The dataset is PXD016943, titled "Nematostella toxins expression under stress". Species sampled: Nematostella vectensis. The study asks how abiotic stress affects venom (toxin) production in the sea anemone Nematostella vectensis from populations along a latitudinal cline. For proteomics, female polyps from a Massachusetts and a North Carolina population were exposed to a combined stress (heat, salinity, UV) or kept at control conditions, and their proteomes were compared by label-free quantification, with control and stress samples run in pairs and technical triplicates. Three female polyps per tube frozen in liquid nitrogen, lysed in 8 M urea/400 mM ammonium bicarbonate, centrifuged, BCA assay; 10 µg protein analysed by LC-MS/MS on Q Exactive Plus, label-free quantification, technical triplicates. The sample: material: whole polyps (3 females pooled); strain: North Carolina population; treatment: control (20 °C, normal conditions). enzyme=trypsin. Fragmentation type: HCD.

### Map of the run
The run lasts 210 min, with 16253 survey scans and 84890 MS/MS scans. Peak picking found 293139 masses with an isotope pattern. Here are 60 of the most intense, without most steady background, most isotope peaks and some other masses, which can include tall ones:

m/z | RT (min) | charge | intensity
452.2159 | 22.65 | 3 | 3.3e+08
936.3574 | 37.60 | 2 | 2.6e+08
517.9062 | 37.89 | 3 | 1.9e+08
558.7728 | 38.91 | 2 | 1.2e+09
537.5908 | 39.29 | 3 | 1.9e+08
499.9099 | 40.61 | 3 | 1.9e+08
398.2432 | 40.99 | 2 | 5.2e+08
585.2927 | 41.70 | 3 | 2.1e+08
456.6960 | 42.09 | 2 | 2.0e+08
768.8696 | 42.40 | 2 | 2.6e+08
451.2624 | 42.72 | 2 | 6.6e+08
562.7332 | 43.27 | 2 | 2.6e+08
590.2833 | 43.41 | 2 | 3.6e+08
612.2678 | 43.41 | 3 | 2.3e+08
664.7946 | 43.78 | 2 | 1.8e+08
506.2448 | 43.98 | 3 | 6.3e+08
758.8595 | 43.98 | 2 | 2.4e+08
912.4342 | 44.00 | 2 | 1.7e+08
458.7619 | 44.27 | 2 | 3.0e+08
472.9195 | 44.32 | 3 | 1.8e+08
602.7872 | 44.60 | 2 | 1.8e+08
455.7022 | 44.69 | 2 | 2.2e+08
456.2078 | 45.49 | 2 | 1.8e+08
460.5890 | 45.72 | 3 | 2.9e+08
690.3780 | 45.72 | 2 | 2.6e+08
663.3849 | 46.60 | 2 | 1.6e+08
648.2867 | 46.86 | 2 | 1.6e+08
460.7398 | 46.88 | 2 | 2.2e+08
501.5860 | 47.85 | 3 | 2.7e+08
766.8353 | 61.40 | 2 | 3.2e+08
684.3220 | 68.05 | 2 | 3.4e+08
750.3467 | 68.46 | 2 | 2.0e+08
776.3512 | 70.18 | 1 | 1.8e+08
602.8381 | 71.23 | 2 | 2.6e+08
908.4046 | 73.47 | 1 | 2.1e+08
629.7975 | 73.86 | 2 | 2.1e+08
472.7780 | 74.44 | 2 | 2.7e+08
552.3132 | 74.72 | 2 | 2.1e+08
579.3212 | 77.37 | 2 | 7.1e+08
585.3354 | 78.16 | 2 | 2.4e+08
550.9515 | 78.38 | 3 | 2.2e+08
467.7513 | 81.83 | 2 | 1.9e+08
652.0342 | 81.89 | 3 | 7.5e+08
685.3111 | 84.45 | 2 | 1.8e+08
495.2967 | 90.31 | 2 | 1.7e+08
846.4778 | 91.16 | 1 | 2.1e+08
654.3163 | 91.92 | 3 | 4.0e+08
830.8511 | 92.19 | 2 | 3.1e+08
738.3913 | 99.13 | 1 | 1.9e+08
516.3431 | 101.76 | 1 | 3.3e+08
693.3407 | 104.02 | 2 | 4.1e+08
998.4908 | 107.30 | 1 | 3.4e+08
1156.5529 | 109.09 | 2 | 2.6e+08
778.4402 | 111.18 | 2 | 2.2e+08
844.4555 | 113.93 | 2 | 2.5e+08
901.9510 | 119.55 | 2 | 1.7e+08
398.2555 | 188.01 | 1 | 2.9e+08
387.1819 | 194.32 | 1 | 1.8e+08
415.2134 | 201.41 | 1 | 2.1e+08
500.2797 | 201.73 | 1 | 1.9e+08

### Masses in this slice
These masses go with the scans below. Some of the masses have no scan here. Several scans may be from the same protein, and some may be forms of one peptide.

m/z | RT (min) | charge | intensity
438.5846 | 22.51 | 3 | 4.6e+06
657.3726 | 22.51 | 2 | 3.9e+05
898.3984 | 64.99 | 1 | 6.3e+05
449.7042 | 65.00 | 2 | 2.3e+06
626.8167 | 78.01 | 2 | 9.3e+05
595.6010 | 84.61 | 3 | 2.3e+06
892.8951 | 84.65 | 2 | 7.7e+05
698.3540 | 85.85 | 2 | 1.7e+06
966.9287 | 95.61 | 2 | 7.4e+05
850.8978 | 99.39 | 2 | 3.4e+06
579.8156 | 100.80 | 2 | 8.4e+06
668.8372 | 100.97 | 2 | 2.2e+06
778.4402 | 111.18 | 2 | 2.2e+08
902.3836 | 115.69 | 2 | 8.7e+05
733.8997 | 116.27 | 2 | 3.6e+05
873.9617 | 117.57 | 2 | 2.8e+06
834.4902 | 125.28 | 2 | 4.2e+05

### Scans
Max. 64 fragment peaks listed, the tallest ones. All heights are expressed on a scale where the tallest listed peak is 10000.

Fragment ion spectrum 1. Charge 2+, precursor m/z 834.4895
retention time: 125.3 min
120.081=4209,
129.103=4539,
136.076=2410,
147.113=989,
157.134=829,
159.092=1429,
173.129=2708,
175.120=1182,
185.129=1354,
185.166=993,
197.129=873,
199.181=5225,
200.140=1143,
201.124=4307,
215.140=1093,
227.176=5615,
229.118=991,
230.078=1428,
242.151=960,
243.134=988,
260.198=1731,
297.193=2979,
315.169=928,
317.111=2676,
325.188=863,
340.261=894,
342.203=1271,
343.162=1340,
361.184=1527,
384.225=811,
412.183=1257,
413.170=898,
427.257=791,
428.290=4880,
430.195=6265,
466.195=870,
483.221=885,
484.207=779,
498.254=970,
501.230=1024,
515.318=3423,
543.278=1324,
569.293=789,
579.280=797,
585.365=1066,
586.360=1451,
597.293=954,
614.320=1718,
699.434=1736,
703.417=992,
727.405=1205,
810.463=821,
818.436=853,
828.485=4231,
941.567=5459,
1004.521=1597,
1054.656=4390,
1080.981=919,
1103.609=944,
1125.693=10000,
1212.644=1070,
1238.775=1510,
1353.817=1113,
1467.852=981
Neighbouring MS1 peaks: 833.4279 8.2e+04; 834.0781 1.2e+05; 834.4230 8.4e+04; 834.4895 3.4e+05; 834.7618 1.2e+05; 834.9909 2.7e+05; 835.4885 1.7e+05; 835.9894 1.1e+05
Best match: LSNDIALIELASPAKL (99%)
Marked peaks: 157.134 = IA-CO internal | 173.129 = a2 | 185.129 = IA internal | 199.181 = LI-CO internal | 200.140 = AK internal | 201.124 = b2 | 215.140 = IE-CO internal | 227.176 = LI internal | 229.118 = DI internal | 230.078 = ND internal | 243.134 = IE internal | 260.198 = y2 | 297.193 = PAK internal | 315.169 = b3 | 317.111 = SND internal | 343.162 = NDI internal | 384.225 = SPAK internal | 412.183 = b4-H2O | 413.170 = b4-NH3 | 427.257 = ALIE internal | 428.290 = y4 | 430.195 = b4 | 515.318 = y5 | 543.278 = b5 | 586.360 = y6 | 597.293 = b6-NH3 | 614.320 = b6 | 699.434 = y7 | 727.405 = b7 | 810.463 = y8-H2O | 828.485 = y8 | 941.567 = y9 | 1054.656 = y10 | 1125.693 = y11 | 1238.775 = y12 | 1353.817 = y13 | 1467.852 = y14

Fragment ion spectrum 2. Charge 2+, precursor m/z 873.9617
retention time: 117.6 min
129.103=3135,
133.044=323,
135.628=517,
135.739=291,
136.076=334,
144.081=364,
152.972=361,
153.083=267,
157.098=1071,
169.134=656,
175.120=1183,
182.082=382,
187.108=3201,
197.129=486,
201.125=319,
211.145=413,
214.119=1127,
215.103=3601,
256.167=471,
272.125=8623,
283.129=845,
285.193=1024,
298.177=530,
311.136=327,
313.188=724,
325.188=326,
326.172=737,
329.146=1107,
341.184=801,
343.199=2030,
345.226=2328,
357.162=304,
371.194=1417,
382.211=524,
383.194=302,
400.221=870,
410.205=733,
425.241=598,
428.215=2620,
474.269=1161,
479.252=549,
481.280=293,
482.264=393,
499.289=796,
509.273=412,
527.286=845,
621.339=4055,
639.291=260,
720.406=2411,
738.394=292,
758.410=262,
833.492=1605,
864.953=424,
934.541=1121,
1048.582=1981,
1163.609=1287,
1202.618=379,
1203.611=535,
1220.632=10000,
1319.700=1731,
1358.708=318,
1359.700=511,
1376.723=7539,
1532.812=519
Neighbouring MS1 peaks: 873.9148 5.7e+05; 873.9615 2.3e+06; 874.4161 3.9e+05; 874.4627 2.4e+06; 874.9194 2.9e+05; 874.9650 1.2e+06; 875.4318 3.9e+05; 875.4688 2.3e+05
Best match: DVGVGVGDNTLVFEGIR (99%)
Marked peaks: 129.103 = VG-CO internal | 157.098 = VG internal | 175.120 = y1 | 187.108 = a2 | 214.119 = GVG internal | 215.103 = b2 | 256.167 = VGV internal | 272.125 = b3 | 313.188 = VGVG internal | 329.146 = GVGD internal | 343.199 = a4 | 345.226 = y3 | 371.194 = b4 | 400.221 = a5 | 410.205 = b5-H2O | 428.215 = b5 | 474.269 = y4 | 499.289 = a6 | 509.273 = b6-H2O | 527.286 = b6 | 621.339 = y5 | 720.406 = y6 | 738.394 = y14^2 | 833.492 = y7 | 864.953 = parent-H2O^2 | 934.541 = y8 | 1048.582 = y9 | 1163.609 = y10 | 1202.618 = y11-H2O | 1203.611 = y11-NH3 | 1220.632 = y11 | 1319.700 = y12 | 1358.708 = y13-H2O | 1359.700 = y13-NH3 | 1376.723 = y13 | 1532.812 = y15

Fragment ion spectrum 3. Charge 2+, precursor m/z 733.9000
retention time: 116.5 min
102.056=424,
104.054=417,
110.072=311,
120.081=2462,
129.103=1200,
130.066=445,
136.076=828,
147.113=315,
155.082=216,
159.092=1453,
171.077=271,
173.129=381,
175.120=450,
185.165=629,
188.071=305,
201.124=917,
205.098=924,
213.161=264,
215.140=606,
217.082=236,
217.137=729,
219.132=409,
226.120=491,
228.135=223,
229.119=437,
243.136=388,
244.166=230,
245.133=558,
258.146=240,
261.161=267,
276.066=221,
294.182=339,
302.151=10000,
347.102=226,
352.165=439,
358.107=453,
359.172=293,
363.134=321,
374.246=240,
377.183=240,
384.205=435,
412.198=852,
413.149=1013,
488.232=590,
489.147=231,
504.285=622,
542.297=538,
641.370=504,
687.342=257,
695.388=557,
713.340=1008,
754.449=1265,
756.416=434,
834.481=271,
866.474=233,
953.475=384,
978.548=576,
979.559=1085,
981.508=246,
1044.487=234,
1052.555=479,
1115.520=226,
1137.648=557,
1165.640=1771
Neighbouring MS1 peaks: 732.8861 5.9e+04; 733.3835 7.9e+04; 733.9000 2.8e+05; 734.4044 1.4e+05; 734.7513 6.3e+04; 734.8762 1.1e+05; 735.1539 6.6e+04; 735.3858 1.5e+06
Best match: VIGGKDAIPGAWPW (85%)
Marked peaks: 155.082 = PG internal | 159.092 = immonium W | 185.165 = a2 | 205.098 = y1 | 213.161 = b2 | 226.120 = PGA internal | 228.135 = IGG internal | 302.151 = y2 | 412.198 = PGAW internal | 488.232 = y3 | 641.370 = b7 | 713.340 = y6 | 754.449 = b8 | 834.481 = b9-NH3 | 979.559 = b11 | 1137.648 = a12 | 1165.640 = b12

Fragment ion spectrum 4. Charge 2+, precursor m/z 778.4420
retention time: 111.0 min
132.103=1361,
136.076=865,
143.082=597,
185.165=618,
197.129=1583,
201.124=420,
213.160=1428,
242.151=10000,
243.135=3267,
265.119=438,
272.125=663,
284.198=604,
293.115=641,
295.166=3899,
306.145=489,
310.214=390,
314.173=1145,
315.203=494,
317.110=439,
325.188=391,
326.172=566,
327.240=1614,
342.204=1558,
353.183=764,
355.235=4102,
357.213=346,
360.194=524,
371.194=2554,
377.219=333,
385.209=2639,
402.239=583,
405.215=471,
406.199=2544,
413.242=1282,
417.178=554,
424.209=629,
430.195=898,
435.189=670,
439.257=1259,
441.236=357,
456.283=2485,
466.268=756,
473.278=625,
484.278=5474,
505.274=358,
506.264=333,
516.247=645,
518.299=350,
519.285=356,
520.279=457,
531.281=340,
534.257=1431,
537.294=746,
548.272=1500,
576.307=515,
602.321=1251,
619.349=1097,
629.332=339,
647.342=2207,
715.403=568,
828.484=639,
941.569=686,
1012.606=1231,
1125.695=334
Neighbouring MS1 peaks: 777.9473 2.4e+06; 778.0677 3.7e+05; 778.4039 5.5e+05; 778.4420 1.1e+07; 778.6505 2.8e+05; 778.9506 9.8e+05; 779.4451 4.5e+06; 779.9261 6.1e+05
Best match: LSNDIALIELASPAK selected as M+1 (80%) or LSN[+0.9840]DIALIELASPAK (5%)
Deamidation and a 13C precursor both add about 1 Da.
Marked peaks (best match): 201.124 = b2 | 315.203 = y3 | 385.209 = y4-NH3 | 402.239 = y4 | 430.195 = b4 | 473.278 = y5 | 715.403 = y7 | 828.484 = y8 | 941.569 = y9 | 1012.606 = y10 | 1125.695 = y11

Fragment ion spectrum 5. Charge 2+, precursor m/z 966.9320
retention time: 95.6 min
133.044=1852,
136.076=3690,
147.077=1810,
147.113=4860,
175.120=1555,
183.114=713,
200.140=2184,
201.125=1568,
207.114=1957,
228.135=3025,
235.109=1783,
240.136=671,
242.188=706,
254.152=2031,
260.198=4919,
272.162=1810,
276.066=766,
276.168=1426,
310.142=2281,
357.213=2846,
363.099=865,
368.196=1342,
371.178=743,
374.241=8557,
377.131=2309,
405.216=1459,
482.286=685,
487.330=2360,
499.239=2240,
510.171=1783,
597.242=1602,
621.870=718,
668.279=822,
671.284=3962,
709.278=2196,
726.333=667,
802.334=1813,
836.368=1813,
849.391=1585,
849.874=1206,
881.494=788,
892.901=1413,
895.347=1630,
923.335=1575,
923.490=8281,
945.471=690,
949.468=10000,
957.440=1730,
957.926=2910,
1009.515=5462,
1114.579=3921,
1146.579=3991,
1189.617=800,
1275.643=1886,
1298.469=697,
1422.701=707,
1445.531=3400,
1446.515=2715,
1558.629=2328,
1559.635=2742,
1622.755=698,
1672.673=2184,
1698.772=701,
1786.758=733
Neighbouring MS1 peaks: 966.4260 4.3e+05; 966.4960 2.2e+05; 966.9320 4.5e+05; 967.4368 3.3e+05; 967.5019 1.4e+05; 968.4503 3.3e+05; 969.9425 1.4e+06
Best match: FSC[+57.0215]DFEHGTC[+57.0215]GFINLK selected as M+1 (99%)
Marked peaks: 133.044 = immonium C(cam) | 147.113 = y1 | 200.140 = IN-CO internal | 207.114 = a2 | 228.135 = IN internal | 235.109 = b2 | 242.188 = y2-H2O | 260.198 = y2 | 276.066 = C[+57.0215]D internal | 357.213 = y3-NH3 | 363.099 = SC[+57.0215]D internal | 374.241 = y3 | 377.131 = b3-H2O | 487.330 = y4 | 510.171 = b4 | 849.391 = y14^2 | 892.901 = y15^2 | 895.347 = a7 | 923.335 = b7 | 957.440 = parent-H2O^2 | 957.926 = parent-NH3^2 | 1009.515 = y9 | 1146.579 = y10 | 1275.643 = y11 | 1298.469 = b11 | 1422.701 = y12 | 1445.531 = b12 | 1558.629 = b13 | 1559.635 = b13 isotope | 1672.673 = b14

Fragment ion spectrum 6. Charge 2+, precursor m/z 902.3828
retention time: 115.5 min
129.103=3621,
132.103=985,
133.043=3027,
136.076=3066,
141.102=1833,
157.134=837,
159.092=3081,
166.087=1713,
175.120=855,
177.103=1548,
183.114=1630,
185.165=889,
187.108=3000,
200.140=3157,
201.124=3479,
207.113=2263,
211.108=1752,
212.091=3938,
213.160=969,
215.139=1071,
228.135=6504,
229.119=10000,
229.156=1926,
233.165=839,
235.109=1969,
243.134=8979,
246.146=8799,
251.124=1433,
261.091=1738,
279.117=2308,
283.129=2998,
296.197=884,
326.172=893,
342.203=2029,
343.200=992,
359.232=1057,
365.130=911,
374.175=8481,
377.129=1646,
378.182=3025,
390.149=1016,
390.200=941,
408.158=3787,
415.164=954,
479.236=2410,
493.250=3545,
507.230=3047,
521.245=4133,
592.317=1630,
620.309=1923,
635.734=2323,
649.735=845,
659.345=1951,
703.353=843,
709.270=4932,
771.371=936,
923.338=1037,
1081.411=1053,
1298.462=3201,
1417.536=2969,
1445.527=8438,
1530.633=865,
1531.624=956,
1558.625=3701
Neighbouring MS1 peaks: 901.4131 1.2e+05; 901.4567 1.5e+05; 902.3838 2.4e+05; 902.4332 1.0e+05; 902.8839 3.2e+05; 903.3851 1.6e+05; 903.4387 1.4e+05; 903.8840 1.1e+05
Best match: FSC[+57.0215]DFEHGTC[+57.0215]GFINL (99%)
Marked peaks: 132.103 = y1 | 133.043 = immonium C(cam) | 207.113 = a2 | 228.135 = y2-H2O | 229.119 = y2-NH3 | 235.109 = b2 | 246.146 = y2 | 342.203 = y3-NH3 | 359.232 = y3 | 365.130 = C[+57.0215]GF internal | 377.129 = b3-H2O | 649.735 = b11^2 | 923.338 = b7 | 1081.411 = b9 | 1298.462 = b11 | 1417.536 = a12 | 1445.527 = b12 | 1558.625 = b13

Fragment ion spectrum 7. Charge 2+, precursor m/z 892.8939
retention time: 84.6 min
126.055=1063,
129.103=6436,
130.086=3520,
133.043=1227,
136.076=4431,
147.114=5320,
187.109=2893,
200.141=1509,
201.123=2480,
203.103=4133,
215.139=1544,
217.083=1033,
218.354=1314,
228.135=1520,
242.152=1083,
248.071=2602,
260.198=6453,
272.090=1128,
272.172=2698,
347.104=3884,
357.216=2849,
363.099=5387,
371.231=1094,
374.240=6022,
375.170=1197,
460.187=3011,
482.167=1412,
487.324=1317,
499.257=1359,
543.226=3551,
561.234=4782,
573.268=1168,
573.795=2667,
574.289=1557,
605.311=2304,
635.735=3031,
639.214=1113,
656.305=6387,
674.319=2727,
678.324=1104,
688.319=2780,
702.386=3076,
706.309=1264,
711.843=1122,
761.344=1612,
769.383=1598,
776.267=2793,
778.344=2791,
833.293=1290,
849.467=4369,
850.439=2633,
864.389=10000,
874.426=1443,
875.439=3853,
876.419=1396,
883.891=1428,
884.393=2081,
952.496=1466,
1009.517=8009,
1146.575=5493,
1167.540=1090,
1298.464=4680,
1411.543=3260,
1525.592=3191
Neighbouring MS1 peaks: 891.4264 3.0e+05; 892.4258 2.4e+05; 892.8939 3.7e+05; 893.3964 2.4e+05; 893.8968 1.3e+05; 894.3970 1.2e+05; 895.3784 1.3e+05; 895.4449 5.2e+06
Best match: SC[+57.0215]DFEHGTC[+57.0215]GFINLK (99%)
Marked peaks: 129.103 = y1-H2O | 130.086 = y1-NH3 | 133.043 = immonium C(cam) | 147.114 = y1 | 248.071 = b2 | 260.198 = y2 | 357.216 = y3-NH3 | 363.099 = b3 | 374.240 = y3 | 487.324 = y4 | 573.795 = y10^2 | 639.214 = b5 | 711.843 = y12^2 | 776.267 = b6 | 833.293 = b7 | 883.891 = parent-H2O^2 | 884.393 = parent-NH3^2 | 952.496 = y8 | 1009.517 = y9 | 1146.575 = y10 | 1298.464 = b11 | 1411.543 = b12 | 1525.592 = b13

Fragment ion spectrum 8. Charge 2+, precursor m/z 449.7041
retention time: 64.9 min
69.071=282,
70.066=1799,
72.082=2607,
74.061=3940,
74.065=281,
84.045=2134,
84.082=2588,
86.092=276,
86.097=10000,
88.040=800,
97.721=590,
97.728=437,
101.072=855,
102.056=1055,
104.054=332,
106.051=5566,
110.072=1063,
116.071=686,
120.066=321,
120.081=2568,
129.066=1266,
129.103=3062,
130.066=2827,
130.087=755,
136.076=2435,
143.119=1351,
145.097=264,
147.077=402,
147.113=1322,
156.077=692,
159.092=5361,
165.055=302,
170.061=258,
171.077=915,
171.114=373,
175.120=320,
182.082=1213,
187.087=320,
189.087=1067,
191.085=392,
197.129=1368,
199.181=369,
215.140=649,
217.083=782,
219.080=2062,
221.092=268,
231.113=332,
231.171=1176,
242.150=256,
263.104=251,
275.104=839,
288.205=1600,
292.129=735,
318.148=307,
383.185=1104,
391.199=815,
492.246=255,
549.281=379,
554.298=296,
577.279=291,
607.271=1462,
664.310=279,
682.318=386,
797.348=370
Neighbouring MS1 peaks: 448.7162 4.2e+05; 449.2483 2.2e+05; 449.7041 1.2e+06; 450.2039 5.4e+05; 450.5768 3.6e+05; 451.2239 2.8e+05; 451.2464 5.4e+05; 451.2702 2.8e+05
Best match: TDKFDWS (95%)
Marked peaks: 74.061 = a1 | 84.082 = immonium K-NH3 | 88.040 = y1-H2O | 106.051 = y1 | 120.081 = immonium F | 159.092 = immonium W | 189.087 = a2 | 217.083 = b2 | 292.129 = y2 | 391.199 = DKF internal | 492.246 = b4 | 577.279 = KFDW internal | 607.271 = b5 | 664.310 = y5-H2O | 682.318 = y5 | 797.348 = y6

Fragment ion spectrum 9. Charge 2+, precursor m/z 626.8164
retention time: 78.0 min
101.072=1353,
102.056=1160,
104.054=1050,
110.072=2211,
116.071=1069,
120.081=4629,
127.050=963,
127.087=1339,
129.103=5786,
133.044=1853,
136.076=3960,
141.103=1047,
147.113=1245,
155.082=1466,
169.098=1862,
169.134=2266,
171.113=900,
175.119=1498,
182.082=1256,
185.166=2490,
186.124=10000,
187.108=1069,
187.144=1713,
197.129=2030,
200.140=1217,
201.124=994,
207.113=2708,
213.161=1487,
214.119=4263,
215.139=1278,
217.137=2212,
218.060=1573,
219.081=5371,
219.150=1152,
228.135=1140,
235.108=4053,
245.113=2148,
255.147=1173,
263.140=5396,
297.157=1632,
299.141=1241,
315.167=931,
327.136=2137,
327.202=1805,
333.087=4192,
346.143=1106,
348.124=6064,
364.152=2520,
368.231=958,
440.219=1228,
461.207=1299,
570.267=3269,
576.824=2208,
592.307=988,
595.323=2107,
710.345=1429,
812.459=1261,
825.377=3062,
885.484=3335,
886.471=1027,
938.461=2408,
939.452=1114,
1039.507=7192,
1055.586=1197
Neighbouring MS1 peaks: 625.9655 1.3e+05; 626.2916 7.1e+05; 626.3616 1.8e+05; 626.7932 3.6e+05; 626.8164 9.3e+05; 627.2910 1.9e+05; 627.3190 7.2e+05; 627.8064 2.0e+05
Best match: no peptide assigned

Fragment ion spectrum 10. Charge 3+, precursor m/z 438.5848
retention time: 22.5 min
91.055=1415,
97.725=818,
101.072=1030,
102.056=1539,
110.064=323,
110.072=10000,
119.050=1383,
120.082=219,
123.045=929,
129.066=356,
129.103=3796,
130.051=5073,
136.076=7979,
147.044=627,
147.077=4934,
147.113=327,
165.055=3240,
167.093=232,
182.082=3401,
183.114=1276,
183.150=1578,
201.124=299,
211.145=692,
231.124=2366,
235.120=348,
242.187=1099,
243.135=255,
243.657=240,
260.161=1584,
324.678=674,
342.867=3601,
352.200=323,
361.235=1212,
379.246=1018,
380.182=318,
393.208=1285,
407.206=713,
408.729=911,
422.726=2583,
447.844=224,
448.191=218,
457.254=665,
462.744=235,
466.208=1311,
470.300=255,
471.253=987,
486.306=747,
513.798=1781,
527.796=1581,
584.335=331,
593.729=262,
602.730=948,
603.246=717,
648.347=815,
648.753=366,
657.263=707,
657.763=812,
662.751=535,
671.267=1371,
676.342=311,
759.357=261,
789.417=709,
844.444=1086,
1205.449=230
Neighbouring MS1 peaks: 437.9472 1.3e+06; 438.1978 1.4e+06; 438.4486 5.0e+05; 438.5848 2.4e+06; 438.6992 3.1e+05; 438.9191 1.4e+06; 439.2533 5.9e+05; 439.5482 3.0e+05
Best match: IKHPGSSHPILQ (99%)
Marked peaks: 101.072 = immonium Q | 110.072 = immonium H | 129.066 = y1-H2O | 130.051 = y1-NH3 | 147.077 = y1 | 242.187 = b2 | 243.135 = y2-NH3 | 260.161 = y2 | 361.235 = b3-H2O | 379.246 = b3 | 422.726 = b8^2 | 462.744 = b9-NH3^2 | 466.208 = PGSSH internal | 470.300 = y4 | 471.253 = b9^2 | 527.796 = b10^2 | 584.335 = b11^2 | 844.444 = b8

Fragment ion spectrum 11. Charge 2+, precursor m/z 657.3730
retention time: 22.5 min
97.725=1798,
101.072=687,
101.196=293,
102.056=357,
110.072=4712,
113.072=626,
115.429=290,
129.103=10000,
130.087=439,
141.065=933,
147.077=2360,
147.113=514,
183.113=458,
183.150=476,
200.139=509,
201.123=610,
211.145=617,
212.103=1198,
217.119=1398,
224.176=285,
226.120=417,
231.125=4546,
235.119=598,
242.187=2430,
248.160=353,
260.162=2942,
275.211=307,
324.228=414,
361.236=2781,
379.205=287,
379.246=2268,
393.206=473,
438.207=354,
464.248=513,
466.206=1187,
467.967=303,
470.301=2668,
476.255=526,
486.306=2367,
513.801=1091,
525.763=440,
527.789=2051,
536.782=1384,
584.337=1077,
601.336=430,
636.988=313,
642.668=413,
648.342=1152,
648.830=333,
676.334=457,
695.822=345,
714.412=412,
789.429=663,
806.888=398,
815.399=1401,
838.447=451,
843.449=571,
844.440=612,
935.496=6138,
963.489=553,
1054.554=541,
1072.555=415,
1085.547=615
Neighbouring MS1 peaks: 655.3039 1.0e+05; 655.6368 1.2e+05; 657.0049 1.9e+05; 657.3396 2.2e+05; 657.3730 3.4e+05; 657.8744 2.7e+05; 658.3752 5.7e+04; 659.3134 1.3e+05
The same neutral mass as scan 10, at another charge and at about the same time. Recurring here: that scan's b2, b3, b8, b10^2, b11^2, y1, y2 and y4.
Best match: IKHPGSSHPILQ (99%)
Marked peaks: 101.072 = immonium Q | 110.072 = immonium H | 147.077 = y1 | 183.150 = PI-CO internal | 211.145 = PI internal | 224.176 = b2-H2O | 235.119 = HP internal | 242.187 = b2 | 260.162 = y2 | 324.228 = PIL internal | 361.236 = b3-H2O | 379.246 = b3 | 466.206 = PGSSH internal | 470.301 = y4 | 527.789 = b10^2 | 536.782 = y10^2 | 584.337 = b11^2 | 838.447 = y8 | 844.440 = b8 | 935.496 = y9 | 1054.554 = y10-H2O | 1072.555 = y10

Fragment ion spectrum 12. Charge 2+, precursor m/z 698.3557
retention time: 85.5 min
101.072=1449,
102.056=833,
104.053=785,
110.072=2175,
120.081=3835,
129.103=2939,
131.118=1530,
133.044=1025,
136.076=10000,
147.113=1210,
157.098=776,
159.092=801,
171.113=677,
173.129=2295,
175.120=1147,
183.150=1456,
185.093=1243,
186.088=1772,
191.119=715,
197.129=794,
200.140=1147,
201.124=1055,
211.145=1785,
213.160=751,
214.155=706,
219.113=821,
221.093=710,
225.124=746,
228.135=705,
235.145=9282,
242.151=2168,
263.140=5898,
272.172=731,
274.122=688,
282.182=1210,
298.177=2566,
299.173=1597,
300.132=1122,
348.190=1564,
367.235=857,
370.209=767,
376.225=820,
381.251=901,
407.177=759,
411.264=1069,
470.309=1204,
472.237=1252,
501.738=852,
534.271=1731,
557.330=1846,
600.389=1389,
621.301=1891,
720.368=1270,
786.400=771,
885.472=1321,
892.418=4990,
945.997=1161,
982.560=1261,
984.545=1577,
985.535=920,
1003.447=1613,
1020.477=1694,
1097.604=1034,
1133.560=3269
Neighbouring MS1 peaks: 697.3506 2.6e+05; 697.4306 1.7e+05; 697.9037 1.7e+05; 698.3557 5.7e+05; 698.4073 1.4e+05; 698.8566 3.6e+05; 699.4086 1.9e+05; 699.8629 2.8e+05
Best match: YVLQGDVSWGSGK (99%)
Marked peaks: 101.072 = immonium Q | 129.103 = y1-H2O | 136.076 = immonium Y | 147.113 = y1 | 159.092 = immonium W | 186.088 = QG internal | 213.160 = VL internal | 214.155 = LQ-CO internal | 235.145 = a2 | 242.151 = LQ internal | 263.140 = b2 | 274.122 = SW internal | 299.173 = LQG internal | 348.190 = y4 | 376.225 = b3 | 501.738 = y10-H2O^2 | 534.271 = y5 | 621.301 = y6 | 720.368 = y7 | 892.418 = y9 | 1003.447 = y10-NH3 | 1020.477 = y10 | 1133.560 = y11

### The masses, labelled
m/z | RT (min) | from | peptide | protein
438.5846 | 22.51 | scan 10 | IKHPGSSHPILQ | trypsinB
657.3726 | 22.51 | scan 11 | IKHPGSSHPILQ | trypsinB
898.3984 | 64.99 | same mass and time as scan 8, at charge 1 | TDKFDWS | trypsinB
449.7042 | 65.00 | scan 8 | TDKFDWS | trypsinB
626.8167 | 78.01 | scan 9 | not assigned | -
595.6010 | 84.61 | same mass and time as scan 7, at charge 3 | SC[+57.0215]DFEHGTC[+57.0215]GFINLK | trypsinB
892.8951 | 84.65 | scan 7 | SC[+57.0215]DFEHGTC[+57.0215]GFINLK | trypsinB
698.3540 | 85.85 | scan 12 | YVLQGDVSWGSGK | trypsinB
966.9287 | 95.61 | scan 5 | FSC[+57.0215]DFEHGTC[+57.0215]GFINLK selected as M+1 | trypsinB
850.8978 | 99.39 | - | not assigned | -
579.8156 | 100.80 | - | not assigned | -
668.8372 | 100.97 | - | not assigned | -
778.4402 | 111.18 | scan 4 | LSNDIALIELASPAK selected as M+1 (uncertain) | trypsinB
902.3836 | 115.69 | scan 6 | FSC[+57.0215]DFEHGTC[+57.0215]GFINL | trypsinB
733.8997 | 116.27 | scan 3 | VIGGKDAIPGAWPW | trypsinB
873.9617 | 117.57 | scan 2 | DVGVGVGDNTLVFEGIR | trypsinB
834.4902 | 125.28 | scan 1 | LSNDIALIELASPAKL | trypsinB

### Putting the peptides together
- Scans 1, 2, 3, 4, 5, 6, 7, 8, 10, 11 and 12: 10 peptides of Trypsin-containing gene product B (trypsinB, A0A1T4JH32). These scans cover residues 41-57, 108-121, 194-209, 239-250, 309-321 and 387-409 of its 510 residues.